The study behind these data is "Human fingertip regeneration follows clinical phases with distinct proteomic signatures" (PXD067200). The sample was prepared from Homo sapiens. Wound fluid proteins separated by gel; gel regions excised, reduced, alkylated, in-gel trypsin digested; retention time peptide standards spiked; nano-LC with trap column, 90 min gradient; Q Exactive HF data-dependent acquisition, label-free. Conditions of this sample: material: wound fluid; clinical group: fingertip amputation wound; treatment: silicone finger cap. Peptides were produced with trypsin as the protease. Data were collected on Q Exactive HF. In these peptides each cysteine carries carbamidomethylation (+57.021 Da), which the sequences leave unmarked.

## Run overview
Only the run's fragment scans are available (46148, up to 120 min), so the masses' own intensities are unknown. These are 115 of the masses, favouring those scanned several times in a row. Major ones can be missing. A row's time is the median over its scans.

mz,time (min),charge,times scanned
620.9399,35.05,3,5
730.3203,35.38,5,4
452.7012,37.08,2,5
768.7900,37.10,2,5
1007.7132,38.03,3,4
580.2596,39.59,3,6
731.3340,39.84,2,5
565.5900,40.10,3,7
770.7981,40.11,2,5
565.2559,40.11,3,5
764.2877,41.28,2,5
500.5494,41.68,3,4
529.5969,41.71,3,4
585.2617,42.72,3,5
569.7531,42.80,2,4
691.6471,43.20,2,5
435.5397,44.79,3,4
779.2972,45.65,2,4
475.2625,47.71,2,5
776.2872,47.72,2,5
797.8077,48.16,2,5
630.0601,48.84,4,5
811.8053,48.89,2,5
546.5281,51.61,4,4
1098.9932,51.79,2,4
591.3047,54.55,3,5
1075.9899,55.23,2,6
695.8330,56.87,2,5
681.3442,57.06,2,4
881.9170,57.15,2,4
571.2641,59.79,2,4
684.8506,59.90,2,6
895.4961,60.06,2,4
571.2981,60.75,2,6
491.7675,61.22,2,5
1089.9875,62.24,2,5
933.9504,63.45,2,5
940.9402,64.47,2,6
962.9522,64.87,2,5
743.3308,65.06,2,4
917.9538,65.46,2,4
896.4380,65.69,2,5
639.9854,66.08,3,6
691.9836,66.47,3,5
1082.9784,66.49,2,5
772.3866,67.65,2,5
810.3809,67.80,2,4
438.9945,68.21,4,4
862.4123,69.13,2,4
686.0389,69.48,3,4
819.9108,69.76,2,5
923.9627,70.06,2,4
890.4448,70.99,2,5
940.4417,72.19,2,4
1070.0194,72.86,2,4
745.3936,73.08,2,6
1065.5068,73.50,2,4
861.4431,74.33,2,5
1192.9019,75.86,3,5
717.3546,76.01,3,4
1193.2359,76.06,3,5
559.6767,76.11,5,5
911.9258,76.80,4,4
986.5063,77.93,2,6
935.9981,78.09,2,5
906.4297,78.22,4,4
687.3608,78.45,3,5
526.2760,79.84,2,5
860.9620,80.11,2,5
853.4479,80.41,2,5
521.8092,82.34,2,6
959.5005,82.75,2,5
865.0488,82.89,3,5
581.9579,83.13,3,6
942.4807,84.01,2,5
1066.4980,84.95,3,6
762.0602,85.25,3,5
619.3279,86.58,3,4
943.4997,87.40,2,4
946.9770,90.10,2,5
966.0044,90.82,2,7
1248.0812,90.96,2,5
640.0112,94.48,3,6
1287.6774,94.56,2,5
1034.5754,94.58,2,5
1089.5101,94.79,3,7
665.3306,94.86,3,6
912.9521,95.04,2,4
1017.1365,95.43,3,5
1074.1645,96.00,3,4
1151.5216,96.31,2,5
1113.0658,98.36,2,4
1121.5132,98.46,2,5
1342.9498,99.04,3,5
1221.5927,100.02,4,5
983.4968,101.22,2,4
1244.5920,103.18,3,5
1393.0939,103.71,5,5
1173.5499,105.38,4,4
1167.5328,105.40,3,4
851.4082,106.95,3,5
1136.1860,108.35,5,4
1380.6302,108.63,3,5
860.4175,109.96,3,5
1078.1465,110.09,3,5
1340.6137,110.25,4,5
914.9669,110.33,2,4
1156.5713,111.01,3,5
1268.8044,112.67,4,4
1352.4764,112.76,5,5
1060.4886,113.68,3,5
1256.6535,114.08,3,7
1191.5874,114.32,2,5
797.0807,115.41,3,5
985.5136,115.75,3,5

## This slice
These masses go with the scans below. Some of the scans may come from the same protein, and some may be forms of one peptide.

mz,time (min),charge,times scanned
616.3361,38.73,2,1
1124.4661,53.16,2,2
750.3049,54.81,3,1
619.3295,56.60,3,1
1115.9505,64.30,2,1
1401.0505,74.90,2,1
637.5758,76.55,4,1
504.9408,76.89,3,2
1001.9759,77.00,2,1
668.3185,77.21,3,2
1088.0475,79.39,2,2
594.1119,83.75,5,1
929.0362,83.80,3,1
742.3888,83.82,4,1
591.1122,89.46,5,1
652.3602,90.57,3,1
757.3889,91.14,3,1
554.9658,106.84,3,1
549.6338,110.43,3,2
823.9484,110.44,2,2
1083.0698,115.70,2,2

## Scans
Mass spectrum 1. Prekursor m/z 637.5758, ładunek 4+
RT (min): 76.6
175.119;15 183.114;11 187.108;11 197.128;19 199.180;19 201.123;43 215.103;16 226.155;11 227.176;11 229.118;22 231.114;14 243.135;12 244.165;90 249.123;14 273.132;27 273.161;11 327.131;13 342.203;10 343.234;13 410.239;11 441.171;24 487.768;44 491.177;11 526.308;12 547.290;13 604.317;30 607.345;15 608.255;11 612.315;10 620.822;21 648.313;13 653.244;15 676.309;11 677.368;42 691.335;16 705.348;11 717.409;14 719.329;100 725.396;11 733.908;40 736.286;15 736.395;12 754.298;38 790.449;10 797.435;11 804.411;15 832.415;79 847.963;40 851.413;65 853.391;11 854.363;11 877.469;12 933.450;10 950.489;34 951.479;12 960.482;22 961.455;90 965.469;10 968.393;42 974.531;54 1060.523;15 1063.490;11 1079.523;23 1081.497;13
Best candidate: NPNDPDTVDIILQSLDRDHNKK
Assignment confidence: good
Protein: Hornerin (HRNR, Q86YZ3)
Matched peaks: y4 (526.308), y6 (797.435), y10^2+ (620.822), y11^2+ (677.368), y12^2+ (733.908), y13^2+ (790.449), y14^2+ (847.963), b4 (441.171), b6 (653.244), b7 (754.298), b9 (968.393), y10-NH3^2+ (612.315), y12-NH3^2+ (725.396), b7-H2O (736.286), internal-PND (327.131), internal-DII (342.203)

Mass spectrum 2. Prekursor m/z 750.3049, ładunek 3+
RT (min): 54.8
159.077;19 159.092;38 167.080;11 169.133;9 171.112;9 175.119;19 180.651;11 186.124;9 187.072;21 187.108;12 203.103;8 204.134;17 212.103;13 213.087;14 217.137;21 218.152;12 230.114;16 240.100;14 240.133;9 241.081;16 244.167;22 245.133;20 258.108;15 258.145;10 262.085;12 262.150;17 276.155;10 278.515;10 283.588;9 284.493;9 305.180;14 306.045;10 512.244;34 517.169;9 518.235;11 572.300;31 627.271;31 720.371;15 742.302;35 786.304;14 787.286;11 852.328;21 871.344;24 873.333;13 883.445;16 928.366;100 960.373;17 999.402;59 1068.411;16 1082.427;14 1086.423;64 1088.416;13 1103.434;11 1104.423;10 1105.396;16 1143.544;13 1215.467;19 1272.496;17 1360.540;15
Best candidate: QESSFSHSSWSAGEN(deam)DSYSR
Assignment confidence: firm
Protein: Hornerin (HRNR, Q86YZ3)
Matched peaks: y1 (175.119), y2 (262.150), y4 (512.244), y5 (627.271), y6 (742.302), y7 (871.344), y8 (928.366), y9 (999.402), y10 (1086.423), y11 (1272.496), b2 (258.108), y10-H2O (1068.411), b2-H2O (240.100), b2-NH3 (241.081), b7-NH3 (786.304), b8-NH3 (873.333), b9-NH3 (960.373), b13-H2O (1360.540), a2 (230.114), internal-SA (159.077), internal-GE (187.072), Imm-W (159.092)

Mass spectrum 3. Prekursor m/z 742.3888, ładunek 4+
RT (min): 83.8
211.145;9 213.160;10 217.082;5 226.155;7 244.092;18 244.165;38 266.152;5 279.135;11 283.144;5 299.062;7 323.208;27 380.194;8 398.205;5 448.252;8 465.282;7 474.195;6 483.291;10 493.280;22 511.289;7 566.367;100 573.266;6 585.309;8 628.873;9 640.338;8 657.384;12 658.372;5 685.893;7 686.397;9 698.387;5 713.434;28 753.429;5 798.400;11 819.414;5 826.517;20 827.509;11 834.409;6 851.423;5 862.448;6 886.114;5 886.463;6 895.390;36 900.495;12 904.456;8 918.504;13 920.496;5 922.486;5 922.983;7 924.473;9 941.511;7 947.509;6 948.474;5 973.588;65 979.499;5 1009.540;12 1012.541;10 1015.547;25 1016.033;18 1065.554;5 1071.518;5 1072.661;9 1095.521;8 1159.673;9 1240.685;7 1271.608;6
Best candidate: VPLADM(ox)PHAPIGLYFDTVADKIHSVSR via the M+1 peak
Assignment confidence: fair
Protein: Dual specificity protein phosphatase 14 (DUSP14, O95147), if the peptide is right
Matched peaks: y4 (448.252), y5 (585.309), y6 (698.387), y8 (941.511), y9 (1012.541), y14^2+ (819.414), y16^2+ (904.456), y18^2+ (1009.540), y23^3+ (862.448), y24^3+ (886.114), b9 (948.474), y8-NH3 (924.473)

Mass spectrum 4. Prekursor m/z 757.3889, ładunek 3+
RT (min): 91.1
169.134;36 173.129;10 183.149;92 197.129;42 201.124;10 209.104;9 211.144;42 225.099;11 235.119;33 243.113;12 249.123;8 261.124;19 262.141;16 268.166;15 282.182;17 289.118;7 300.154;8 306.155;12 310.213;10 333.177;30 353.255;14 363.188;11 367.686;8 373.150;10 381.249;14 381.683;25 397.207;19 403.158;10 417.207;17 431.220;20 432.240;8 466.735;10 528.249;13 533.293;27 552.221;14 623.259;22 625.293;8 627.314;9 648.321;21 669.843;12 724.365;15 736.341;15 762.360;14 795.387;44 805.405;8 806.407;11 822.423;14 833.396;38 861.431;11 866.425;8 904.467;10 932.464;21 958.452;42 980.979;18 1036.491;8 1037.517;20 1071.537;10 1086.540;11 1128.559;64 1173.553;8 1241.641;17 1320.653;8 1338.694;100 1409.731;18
Best candidate: VPLADMPHAPIGLYFDTVADK
Assignment confidence: firm
Protein: Dual specificity protein phosphatase 14 (DUSP14, O95147)
Matched peaks: y2 (262.141), y3 (333.177), y4 (432.240), y5 (533.293), y6 (648.321), y7 (795.387), y8 (958.452), y9 (1071.537), y10 (1128.559), y11 (1241.641), y12 (1338.694), y12^2+ (669.843), y13 (1409.731), y15^2+ (822.423), y18^2+ (980.979), y19^2+ (1037.517), b2 (197.129), b3 (310.213), b4 (381.249), b6 (627.314), b7 (724.365), b8 (861.431), b8^2+ (431.220), b9 (932.464), b9^2+ (466.735), a2 (169.134), a4 (353.255), a9 (904.467), internal-TV-CO (173.129), internal-PL-CO (183.149), internal-TV (201.124), internal-HA (209.104), internal-PL (211.144), internal-PH (235.119), internal-PIG (268.166), internal-PLA (282.182), internal-LAD (300.154), internal-PHA (306.155), internal-PLAD (397.207), internal-PLADM (528.249)

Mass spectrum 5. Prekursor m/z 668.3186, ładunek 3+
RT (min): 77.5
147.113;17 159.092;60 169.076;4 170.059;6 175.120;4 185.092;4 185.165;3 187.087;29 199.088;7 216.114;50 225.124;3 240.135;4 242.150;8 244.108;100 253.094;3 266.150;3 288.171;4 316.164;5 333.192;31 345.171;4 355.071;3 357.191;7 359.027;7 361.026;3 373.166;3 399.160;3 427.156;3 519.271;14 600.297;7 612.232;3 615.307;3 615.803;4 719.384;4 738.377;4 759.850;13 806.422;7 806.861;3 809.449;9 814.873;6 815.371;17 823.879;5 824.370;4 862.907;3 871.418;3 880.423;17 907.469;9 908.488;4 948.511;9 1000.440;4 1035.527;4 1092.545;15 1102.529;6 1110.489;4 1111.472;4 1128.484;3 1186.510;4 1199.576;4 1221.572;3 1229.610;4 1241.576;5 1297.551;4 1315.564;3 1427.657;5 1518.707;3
Best candidate: GWLQSSDHGQTSSLWWK
Assignment confidence: firm
Protein: p53 apoptosis effector related to PMP-22 (PERP, Q96FX8)
Matched peaks: y1 (147.113), y2 (333.192), y3 (519.271), y5 (719.384), y6 (806.422), y7 (907.469), y8 (1035.527), y9 (1092.545), y10 (1229.610), y10^2+ (615.307), y13 (1518.707), y13^2+ (759.850), y14^2+ (823.879), y15^2+ (880.423), b2 (244.108), b3 (357.191), y2-NH3 (316.164), y14-H2O^2+ (814.873), y14-NH3^2+ (815.371), y15-H2O^2+ (871.418), a2 (216.114), internal-LQ (242.150), internal-DH (253.094), internal-WW-CO (345.171), internal-WW (373.166), internal-SSDH (427.156), Imm-W (159.092), y10^2+ 13C (615.803)

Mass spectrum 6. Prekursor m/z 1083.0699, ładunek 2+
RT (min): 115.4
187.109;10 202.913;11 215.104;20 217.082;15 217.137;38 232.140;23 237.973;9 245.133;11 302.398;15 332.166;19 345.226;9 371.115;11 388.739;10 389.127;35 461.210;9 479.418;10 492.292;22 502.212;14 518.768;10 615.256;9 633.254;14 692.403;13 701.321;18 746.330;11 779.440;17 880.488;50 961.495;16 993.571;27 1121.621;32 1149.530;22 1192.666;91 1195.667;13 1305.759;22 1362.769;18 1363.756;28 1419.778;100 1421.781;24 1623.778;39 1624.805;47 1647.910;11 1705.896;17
Best candidate: MISEGDIGGIAQITSSLFLGR
Assignment confidence: firm
Protein: Dual specificity protein phosphatase 14 (DUSP14, O95147)
Matched peaks: y2 (232.140), y3 (345.226), y4 (492.292), y6 (692.403), y7 (779.440), y8 (880.488), y9 (993.571), y10 (1121.621), y11 (1192.666), y12 (1305.759), y13 (1362.769), y14 (1419.778), y16 (1647.910), b2 (245.133), b3 (332.166), b4 (461.210), b6 (633.254), b7 (746.330), b6-H2O (615.256), a2 (217.137), internal-SE (217.082), internal-SEGD (389.127)

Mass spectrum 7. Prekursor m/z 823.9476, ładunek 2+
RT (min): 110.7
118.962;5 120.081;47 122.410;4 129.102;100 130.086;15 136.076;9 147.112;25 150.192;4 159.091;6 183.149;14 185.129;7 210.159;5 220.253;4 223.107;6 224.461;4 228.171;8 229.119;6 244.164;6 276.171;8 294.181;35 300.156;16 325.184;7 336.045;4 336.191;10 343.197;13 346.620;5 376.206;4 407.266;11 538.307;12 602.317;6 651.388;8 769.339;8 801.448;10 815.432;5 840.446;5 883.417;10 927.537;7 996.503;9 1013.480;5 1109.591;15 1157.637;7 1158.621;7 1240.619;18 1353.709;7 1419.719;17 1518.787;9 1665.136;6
Best candidate: KVDFTEYLLMIFK
Assignment confidence: firm
Protein: Hornerin (HRNR, Q86YZ3)
Matched peaks: y1 (147.112), y2 (294.181), y3 (407.266), y4 (538.307), y5 (651.388), y7 (927.537), y9 (1157.637), y11 (1419.719), y12 (1518.787), b2 (228.171), b3 (343.197), b7 (883.417), b8 (996.503), b9 (1109.591), b10 (1240.619), b11 (1353.709), y1-H2O (129.102), y1-NH3 (130.086), y2-H2O (276.171), b2-H2O (210.159), b3-H2O (325.184), p-NH3^2+ (815.432), Imm-F (120.081), Imm-Y (136.076)

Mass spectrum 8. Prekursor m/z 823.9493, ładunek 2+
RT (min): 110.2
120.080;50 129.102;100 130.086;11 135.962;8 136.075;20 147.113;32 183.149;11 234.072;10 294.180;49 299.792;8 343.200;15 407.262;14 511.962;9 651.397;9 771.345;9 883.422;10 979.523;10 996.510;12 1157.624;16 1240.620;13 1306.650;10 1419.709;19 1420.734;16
The same precursor as scan 7. The peaks in common include that scan's b8, b10, y1, y2, y3, y5, y9 and y11.
Best candidate: KVDFTEYLLMIFK
Assignment confidence: firm
Protein: Hornerin (HRNR, Q86YZ3)
Matched peaks: y1 (147.113), y2 (294.180), y3 (407.262), y5 (651.397), y9 (1157.624), y11 (1419.709), b3 (343.200), b7 (883.422), b8 (996.510), b10 (1240.620), y1-H2O (129.102), y1-NH3 (130.086), Imm-F (120.080), Imm-Y (136.075)

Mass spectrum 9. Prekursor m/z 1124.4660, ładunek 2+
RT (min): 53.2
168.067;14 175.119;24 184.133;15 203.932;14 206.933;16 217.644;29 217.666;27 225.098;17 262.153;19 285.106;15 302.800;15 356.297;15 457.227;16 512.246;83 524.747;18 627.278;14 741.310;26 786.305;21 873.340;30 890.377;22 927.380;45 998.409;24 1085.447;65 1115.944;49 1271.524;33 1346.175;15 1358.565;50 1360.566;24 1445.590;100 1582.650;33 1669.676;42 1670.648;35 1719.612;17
Compared with scan 2, this peptide measures about 0.98 Da lighter. Recurring here: that scan's y1, y2, y4 and y5. Moved by the same mass: scan 2's y6 to 741.310, y8 to 927.380, y9 to 998.409, y10 to 1085.447, y11 to 1271.524.
Best candidate: QESSFSHSSWSAGENDSYSR
Assignment confidence: firm
Protein: Hornerin (HRNR, Q86YZ3)
Matched peaks: y1 (175.119), y2 (262.153), y4 (512.246), y5 (627.278), y6 (741.310), y8 (927.380), y9 (998.409), y10 (1085.447), y11 (1271.524), y12 (1358.565), y13 (1445.590), y14 (1582.650), y15 (1669.676), b8 (890.377), b7-NH3 (786.305), b8-NH3 (873.340), b13-H2O (1360.566), p-NH3^2+ (1115.944), internal-SH (225.098)

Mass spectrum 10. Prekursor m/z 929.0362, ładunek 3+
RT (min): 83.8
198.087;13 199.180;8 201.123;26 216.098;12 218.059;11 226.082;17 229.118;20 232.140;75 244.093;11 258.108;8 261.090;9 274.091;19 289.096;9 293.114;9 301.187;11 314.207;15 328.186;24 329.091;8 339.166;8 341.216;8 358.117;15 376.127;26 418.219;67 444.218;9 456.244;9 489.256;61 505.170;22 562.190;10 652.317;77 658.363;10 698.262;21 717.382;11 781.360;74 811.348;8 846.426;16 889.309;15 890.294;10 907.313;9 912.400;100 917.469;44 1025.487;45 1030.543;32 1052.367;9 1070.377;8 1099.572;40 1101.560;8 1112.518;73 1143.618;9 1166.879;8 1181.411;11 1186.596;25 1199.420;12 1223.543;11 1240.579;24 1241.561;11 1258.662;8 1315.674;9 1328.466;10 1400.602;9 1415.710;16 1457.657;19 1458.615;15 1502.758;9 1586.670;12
Best candidate: CSQEGGGSGSYEEGCQSLMEYAWGR
Assignment confidence: firm
Protein: p53 apoptosis effector related to PMP-22 (PERP, Q96FX8)
Matched peaks: y2 (232.140), y3 (418.219), y4 (489.256), y5 (652.317), y6 (781.360), y7 (912.400), y8 (1025.487), y9 (1112.518), y10 (1240.579), y11 (1400.602), y13 (1586.670), b3 (376.127), b4 (505.170), b5 (562.190), b10 (907.313), b11 (1070.377), b12 (1199.420), b13 (1328.466), y10-NH3 (1223.543), b3-H2O (358.117), b10-H2O (889.309), b10-NH3 (890.294), b11-H2O (1052.367), b12-H2O (1181.411), internal-SQ-H2O (198.087), internal-SL (201.123), internal-SQ (216.098), internal-GC (218.059), internal-EGG-H2O (226.082), internal-EGG (244.093), internal-QE (258.108), internal-ME (261.090), internal-CQ (289.096), internal-YE (293.114)

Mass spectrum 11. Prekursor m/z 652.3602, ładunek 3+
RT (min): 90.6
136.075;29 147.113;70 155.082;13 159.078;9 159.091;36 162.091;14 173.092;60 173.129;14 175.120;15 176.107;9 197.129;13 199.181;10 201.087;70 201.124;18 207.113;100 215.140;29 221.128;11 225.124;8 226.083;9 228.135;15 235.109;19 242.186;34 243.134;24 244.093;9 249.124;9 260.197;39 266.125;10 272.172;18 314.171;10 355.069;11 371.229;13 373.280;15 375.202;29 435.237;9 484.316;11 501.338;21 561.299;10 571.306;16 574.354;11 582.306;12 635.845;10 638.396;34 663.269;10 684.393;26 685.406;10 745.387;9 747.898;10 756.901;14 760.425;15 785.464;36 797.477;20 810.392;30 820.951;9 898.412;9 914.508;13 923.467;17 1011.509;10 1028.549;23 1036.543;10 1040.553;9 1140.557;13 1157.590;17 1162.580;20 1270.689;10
Best candidate: AELKELLENEFHQILK via the M+1 peak
Assignment confidence: firm
Protein: Hornerin (HRNR, Q86YZ3)
Matched peaks: y1 (147.113), y2 (260.197), y3 (373.280), y4 (501.338), y5 (638.396), y6 (785.464), y7 (914.508), y8 (1028.549), y9 (1157.590), y10 (1270.689), y10^2+ (635.845), y12^2+ (756.901), y13^2+ (820.951), b2 (201.087), b3 (314.171), b5 (571.306), b6 (684.393), b7 (797.477), b9 (1040.553), y2-H2O (242.186), y4-NH3 (484.316), y8-NH3 (1011.509), y9-NH3 (1140.557), y12-H2O^2+ (747.898), a2 (173.092), internal-EL-CO (215.140), internal-EL-H2O (225.124), internal-EN-H2O (226.083), internal-EL (243.134), internal-EN (244.093), internal-HQ (266.125), internal-ELK (371.229)

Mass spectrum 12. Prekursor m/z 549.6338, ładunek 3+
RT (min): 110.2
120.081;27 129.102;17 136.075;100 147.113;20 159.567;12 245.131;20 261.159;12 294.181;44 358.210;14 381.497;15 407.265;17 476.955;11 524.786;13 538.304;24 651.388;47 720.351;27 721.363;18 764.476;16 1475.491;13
Same neutral mass as scan 7, in a different charge state. Shared peaks include scan 7's y1, y2, y3, y4 and y5.
Best candidate: KVDFTEYLLMIFK
Assignment confidence: firm
Protein: Hornerin (HRNR, Q86YZ3)
Matched peaks: y1 (147.113), y2 (294.181), y3 (407.265), y4 (538.304), y5 (651.388), y6 (764.476), b6 (720.351), y1-H2O (129.102), internal-LM (245.131), internal-IF (261.159), Imm-F (120.081), Imm-Y (136.075)

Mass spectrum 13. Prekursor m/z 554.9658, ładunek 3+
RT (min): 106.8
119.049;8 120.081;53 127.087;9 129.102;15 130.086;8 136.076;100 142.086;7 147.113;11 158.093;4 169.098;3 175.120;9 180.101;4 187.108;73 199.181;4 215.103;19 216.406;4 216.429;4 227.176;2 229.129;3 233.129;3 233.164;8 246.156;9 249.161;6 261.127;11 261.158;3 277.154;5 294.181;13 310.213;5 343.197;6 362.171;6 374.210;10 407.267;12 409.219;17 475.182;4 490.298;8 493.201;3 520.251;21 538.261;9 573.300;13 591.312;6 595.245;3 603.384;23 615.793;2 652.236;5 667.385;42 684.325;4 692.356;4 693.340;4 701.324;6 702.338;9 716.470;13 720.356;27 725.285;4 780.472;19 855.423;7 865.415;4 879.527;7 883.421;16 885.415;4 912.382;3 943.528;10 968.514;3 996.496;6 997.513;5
Compared with scan 8, the neutral mass is about 15.99 Da heavier. Recurring here: scan 8's b3, b7, b8, y1, y2 and y3. Shifted by that mass: that scan's y5 to 667.385.
Best candidate: KVDFTEYLLM(ox)IFK
Assignment confidence: firm
Protein: Hornerin (HRNR, Q86YZ3)
Matched peaks: y1 (147.113), y2 (294.181), y3 (407.267), y5 (667.385), y6 (780.472), y7 (943.528), b3 (343.197), b5 (591.312), b6 (720.356), b7 (883.421), b8 (996.496), y1-H2O (129.102), y1-NH3 (130.086), y2-NH3 (277.154), y5-CH4SO (603.384), y6-CH4SO (716.470), b5-H2O (573.300), b6-H2O (702.338), b7-H2O (865.415), a7 (855.423), a8 (968.514), internal-VD-CO (187.108), internal-LL-CO (199.181), internal-VD (215.103), internal-LL (227.176), internal-IF-CO (233.164), internal-LM(ox) (261.127), internal-IF (261.158), internal-VDF (362.171), internal-LLM(ox) (374.210), Imm-F (120.081), Imm-Y (136.076)

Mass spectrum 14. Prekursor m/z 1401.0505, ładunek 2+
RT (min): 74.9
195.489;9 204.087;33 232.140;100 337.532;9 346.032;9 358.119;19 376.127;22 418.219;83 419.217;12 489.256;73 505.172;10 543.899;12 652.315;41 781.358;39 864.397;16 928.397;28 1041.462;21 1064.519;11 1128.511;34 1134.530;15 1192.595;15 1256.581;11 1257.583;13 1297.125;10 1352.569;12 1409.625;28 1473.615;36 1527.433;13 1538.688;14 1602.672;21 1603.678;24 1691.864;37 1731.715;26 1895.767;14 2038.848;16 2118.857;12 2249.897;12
Against scan 10, the neutral mass is about 16.00 Da heavier. Shared peaks include that scan's b3, b4, y2, y3, y4, y5 and y6. Shifted by that mass: that scan's y7 to 928.397, y9 to 1128.511, y10 to 1256.581, y13 to 1602.672.
Best candidate: CSQEGGGSGSYEEGCQSLM(ox)EYAWGR
Assignment confidence: firm
Protein: p53 apoptosis effector related to PMP-22 (PERP, Q96FX8)
Matched peaks: y2 (232.140), y3 (418.219), y4 (489.256), y5 (652.315), y6 (781.358), y7 (928.397), y8 (1041.462), y9 (1128.511), y10 (1256.581), y12 (1473.615), y13 (1602.672), y14 (1731.715), y17 (2038.848), b3 (376.127), b4 (505.172), y7-CH4SO (864.397), y9-CH4SO (1064.519), y12-CH4SO (1409.625), b3-H2O (358.119), y10 13C (1257.583), y13 13C (1603.678)

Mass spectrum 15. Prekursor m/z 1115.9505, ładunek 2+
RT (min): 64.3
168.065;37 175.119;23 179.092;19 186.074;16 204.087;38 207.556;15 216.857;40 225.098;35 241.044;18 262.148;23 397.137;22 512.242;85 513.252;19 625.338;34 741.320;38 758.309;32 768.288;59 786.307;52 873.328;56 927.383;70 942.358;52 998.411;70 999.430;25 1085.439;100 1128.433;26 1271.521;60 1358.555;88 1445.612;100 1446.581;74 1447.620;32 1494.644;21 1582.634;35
Relative to scan 9, the neutral mass is about 17.03 Da lighter. Shared peaks include scan 9's y6, y8, y9, y10, y11, y12, y13 and y14. Moved by the same mass: scan 9's b8 to 873.328.
Best candidate: (pyro)-QESSFSHSSWSAGENDSYSR
Assignment confidence: firm
Protein: Hornerin (HRNR, Q86YZ3)
Matched peaks: y1 (175.119), y2 (262.148), y4 (512.242), y6 (741.320), y8 (927.383), y9 (998.411), y10 (1085.439), y11 (1271.521), y12 (1358.555), y13 (1445.612), y14 (1582.634), b7 (786.307), b8 (873.328), b4-H2O (397.137), b7-H2O (768.288), b9-H2O (942.358), b10-H2O (1128.433), a7 (758.309), internal-SH (225.098)

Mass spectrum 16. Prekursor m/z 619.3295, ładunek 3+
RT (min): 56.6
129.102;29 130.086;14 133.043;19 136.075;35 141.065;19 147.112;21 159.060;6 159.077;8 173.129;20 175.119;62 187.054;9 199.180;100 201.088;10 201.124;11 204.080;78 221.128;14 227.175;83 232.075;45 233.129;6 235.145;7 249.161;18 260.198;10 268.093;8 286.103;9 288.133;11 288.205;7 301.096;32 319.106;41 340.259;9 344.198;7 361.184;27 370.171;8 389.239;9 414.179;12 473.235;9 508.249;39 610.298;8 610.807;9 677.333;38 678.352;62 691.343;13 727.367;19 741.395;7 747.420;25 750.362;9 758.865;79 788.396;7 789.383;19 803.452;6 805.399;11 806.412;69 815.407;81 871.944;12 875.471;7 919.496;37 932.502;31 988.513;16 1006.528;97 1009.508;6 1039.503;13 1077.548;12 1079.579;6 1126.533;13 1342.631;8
Best candidate: LLIYSASYRYT(-h2o)GVPDR
Assignment confidence: speculative
Not ruled out: LLIYSASYRYTGVPD(-h2o)R - speculative
These differ only in where the modification sits.
Matched peaks under the best match: y1 (175.119), y7 (789.383), y12^2+ (677.333), y13^2+ (758.865), y14^2+ (815.407), y15^2+ (871.944), b2 (227.175), b3 (340.259), y3-NH3 (370.171), y13-NH3^2+ (750.362), y14-H2O^2+ (806.412), a2 (199.180), Imm-Y (136.075)

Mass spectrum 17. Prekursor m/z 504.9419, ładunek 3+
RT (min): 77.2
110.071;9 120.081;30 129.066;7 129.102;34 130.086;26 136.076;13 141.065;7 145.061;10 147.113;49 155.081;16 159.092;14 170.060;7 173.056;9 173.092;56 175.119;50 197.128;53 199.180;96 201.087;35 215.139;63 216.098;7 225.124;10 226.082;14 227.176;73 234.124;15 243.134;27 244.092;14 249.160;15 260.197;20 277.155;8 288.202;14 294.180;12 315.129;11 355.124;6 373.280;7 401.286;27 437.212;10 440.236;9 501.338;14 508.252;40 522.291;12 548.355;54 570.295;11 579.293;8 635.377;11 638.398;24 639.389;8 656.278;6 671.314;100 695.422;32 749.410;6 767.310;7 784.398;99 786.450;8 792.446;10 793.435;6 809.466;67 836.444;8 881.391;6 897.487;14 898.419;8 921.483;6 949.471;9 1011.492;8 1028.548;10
Best candidate: ELLENEFHQILK
Assignment confidence: firm
Protein: Hornerin (HRNR, Q86YZ3)
Matched peaks: y1 (147.113), y2 (260.197), y3 (373.280), y4 (501.338), y5 (638.398), y8 (1028.548), b2 (243.134), y1-H2O (129.102), y1-NH3 (130.086), y7-NH3 (897.487), y9-H2O^2+ (570.295), b2-H2O (225.124), a2 (215.139), Imm-H (110.071), Imm-F (120.081)

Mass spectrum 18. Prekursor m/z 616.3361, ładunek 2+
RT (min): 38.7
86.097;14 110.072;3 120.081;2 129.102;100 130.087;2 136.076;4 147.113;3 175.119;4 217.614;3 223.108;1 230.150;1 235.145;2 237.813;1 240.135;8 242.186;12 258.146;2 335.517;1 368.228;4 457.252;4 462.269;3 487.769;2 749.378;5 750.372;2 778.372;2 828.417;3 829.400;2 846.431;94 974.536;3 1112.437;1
Best candidate: GSLKPGTESISR
Assignment confidence: good
Protein: Hornerin (HRNR, Q86YZ3)
Matched peaks: y1 (175.119), y4 (462.269), y7 (749.378), y8 (846.431), y9 (974.536), y9^2+ (487.769), b3 (258.146), y8-H2O (828.417), y8-NH3 (829.400), b3-H2O (240.135), b4-H2O (368.228), a3 (230.150), internal-LK (242.186), Imm-L/I (86.097)

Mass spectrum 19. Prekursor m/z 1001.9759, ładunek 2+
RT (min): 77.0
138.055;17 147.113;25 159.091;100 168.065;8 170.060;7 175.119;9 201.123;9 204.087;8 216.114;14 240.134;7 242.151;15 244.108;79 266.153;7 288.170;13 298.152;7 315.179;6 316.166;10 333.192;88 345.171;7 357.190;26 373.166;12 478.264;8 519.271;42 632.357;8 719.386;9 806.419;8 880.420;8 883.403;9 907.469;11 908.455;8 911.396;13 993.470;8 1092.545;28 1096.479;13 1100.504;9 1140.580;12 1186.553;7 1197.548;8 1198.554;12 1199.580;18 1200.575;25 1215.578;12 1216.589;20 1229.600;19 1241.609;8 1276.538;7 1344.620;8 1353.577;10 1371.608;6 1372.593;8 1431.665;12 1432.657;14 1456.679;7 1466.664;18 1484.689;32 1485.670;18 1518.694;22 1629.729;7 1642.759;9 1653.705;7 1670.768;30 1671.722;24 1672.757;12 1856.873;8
Same neutral mass as scan 5, in a different charge state and at about the same time. Recurring here: scan 5's y3, y5, y6, y7, y9, y10, y13 and y15^2+.
Best candidate: GWLQSSDHGQTSSLWWK
Assignment confidence: firm
Protein: p53 apoptosis effector related to PMP-22 (PERP, Q96FX8)
Matched peaks: y1 (147.113), y2 (333.192), y3 (519.271), y4 (632.357), y5 (719.386), y6 (806.419), y7 (907.469), y9 (1092.545), y10 (1229.600), y11 (1344.620), y12 (1431.665), y13 (1518.694), y15^2+ (880.420), b2 (244.108), b3 (357.190), b8 (911.396), b10 (1096.479), b13 (1371.608), b14 (1484.689), b15 (1670.768), y2-H2O (315.179), y2-NH3 (316.166), y14-NH3 (1629.729), b13-H2O (1353.577), b14-H2O (1466.664), b15-NH3 (1653.705), a2 (216.114), a8 (883.403), a14 (1456.679), a15 (1642.759), p-NH3^2+ (993.470), internal-SL (201.123), internal-LQ (242.151), internal-WW-CO (345.171), internal-WW (373.166), Imm-W (159.091), y12 13C (1432.657)

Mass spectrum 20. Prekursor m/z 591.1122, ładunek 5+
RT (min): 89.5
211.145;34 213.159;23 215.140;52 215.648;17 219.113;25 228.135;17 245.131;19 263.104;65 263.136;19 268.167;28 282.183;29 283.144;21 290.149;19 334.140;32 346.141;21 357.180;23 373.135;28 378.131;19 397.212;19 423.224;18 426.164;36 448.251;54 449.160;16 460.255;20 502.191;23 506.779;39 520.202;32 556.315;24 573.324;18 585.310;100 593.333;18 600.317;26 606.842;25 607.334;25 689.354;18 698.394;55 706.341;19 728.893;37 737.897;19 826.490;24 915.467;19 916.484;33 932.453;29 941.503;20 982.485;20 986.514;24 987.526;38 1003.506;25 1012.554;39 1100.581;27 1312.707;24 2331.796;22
Best candidate: VPLADMPHAPIGLYFDTVADKIHSVSR via the M+2 peak
Assignment confidence: good
Protein: Dual specificity protein phosphatase 14 (DUSP14, O95147)
Matched peaks: y4 (448.251), y5 (585.310), y6 (698.394), y7 (826.490), y9 (1012.554), y9^2+ (506.779), y10^2+ (556.315), y11^2+ (606.842), b12^2+ (600.317), b13 (1312.707), internal-PIG (268.167), internal-PLA (282.183), internal-YFD (426.164)

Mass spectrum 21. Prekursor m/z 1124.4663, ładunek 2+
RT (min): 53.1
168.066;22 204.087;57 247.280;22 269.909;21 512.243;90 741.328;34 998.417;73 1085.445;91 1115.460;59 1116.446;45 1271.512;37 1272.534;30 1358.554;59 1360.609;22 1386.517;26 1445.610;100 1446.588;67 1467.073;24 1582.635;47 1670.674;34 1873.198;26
Same precursor as scan 9 and at about the same time. The peaks in common include that scan's y4, y9, y10, y11, y12, y13 and y14.
Best candidate: QESSFSHSSWSAGENDSYSR
Assignment confidence: good
Protein: Hornerin (HRNR, Q86YZ3)
Matched peaks: y4 (512.243), y6 (741.328), y9 (998.417), y10 (1085.445), y11 (1271.512), y12 (1358.554), y13 (1445.610), y14 (1582.635), p-H2O^2+ (1115.460)

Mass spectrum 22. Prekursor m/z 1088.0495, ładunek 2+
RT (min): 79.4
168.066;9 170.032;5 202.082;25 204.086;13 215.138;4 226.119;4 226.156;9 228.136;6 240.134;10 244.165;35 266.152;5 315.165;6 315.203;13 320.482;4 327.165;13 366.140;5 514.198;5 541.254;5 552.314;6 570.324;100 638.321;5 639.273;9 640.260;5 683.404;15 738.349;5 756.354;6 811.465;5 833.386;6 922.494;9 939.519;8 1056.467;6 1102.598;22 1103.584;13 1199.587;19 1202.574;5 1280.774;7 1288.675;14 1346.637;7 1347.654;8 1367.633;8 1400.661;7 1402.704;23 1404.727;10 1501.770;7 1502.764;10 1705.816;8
Best candidate: SNIGSNTVNWYQQLPGTAPK
Assignment confidence: firm
Protein: Immunoglobulin lambda variable 1-44 (IGLV1-44, P01699)
Matched peaks: y2 (244.165), y3 (315.203), y6 (570.324), y7 (683.404), y8 (811.465), y9 (939.519), y10 (1102.598), y11 (1288.675), y12 (1402.704), y13 (1501.770), b2 (202.082), b3 (315.165), y2-H2O (226.156), y6-H2O (552.314), y9-NH3 (922.494), b8-NH3 (756.354), b10-NH3 (1056.467), internal-NI (228.136), internal-PGTA (327.165), y13 13C (1502.764)

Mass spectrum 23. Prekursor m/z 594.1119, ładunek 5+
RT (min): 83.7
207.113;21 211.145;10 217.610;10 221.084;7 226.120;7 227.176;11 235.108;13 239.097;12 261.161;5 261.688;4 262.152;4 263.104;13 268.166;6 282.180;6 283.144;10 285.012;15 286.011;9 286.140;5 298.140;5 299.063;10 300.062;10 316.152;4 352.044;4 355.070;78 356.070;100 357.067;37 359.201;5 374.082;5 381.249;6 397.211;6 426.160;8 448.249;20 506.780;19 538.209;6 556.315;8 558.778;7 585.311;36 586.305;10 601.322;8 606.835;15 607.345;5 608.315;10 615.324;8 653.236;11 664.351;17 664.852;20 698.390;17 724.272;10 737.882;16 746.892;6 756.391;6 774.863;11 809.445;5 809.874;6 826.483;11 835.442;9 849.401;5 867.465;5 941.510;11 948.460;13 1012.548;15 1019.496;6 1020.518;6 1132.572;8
Best candidate: VPLADM(ox)PHAPIGLYFDTVADKIHSVSR via the M+1 peak
Assignment confidence: good
Protein: Dual specificity protein phosphatase 14 (DUSP14, O95147)
Matched peaks: y2 (262.152), y4 (448.249), y5 (585.311), y6 (698.390), y7 (826.483), y8 (941.510), y9 (1012.548), y9^2+ (506.780), y10^2+ (556.315), y11^2+ (606.835), y12^2+ (664.351), y13^2+ (737.882), b4 (381.249), b9 (948.460), b12^2+ (608.315), b13^2+ (664.852), internal-PIG (268.166), internal-PLA (282.180), internal-VAD (286.140), internal-DTV-H2O (298.140), internal-DTV (316.152)

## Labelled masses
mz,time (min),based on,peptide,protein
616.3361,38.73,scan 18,GSLKPGTESISR,HRNR
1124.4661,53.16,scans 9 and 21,QESSFSHSSWSAGENDSYSR,HRNR
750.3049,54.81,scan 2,QESSFSHSSWSAGEN(deam)DSYSR,HRNR
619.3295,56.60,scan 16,LLIYSASYRYT(-h2o)GVPDR (only a guess),-
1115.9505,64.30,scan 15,(pyro)-QESSFSHSSWSAGENDSYSR,HRNR
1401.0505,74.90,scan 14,CSQEGGGSGSYEEGCQSLM(ox)EYAWGR,PERP
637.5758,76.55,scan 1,NPNDPDTVDIILQSLDRDHNKK,HRNR
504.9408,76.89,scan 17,ELLENEFHQILK,HRNR
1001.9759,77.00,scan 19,GWLQSSDHGQTSSLWWK,PERP
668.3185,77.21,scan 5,GWLQSSDHGQTSSLWWK,PERP
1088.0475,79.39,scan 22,SNIGSNTVNWYQQLPGTAPK,IGLV1-44
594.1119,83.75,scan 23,VPLADM(ox)PHAPIGLYFDTVADKIHSVSR via the M+1 peak,DUSP14
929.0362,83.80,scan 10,CSQEGGGSGSYEEGCQSLMEYAWGR,PERP
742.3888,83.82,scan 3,VPLADM(ox)PHAPIGLYFDTVADKIHSVSR via the M+1 peak (uncertain),"DUSP14, if the peptide is right"
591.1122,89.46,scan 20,VPLADMPHAPIGLYFDTVADKIHSVSR via the M+2 peak,DUSP14
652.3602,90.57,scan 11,AELKELLENEFHQILK via the M+1 peak,HRNR
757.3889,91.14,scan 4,VPLADMPHAPIGLYFDTVADK,DUSP14
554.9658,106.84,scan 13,KVDFTEYLLM(ox)IFK,HRNR
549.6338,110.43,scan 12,KVDFTEYLLMIFK,HRNR
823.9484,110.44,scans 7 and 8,KVDFTEYLLMIFK,HRNR
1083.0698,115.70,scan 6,MISEGDIGGIAQITSSLFLGR,DUSP14

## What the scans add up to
- Scans 1, 2, 7, 8, 9, 11, 12, 13, 15, 17, 18 and 21: 6 peptides of Hornerin (HRNR, Q86YZ3). These scans cover residues 31-80, 123-142 and 146-157 of its 2850 residues.
- Scans 4, 6, 20 and 23: 3 peptides of Dual specificity protein phosphatase 14 (DUSP14, O95147). These scans cover residues 18-38 and 76-102 of its 198 residues. Scan 3 may belong here too.
- Scans 5, 10, 14 and 19: 2 peptides of p53 apoptosis effector related to PMP-22 (PERP, Q96FX8). These scans cover residues 34-75 of its 193 residues.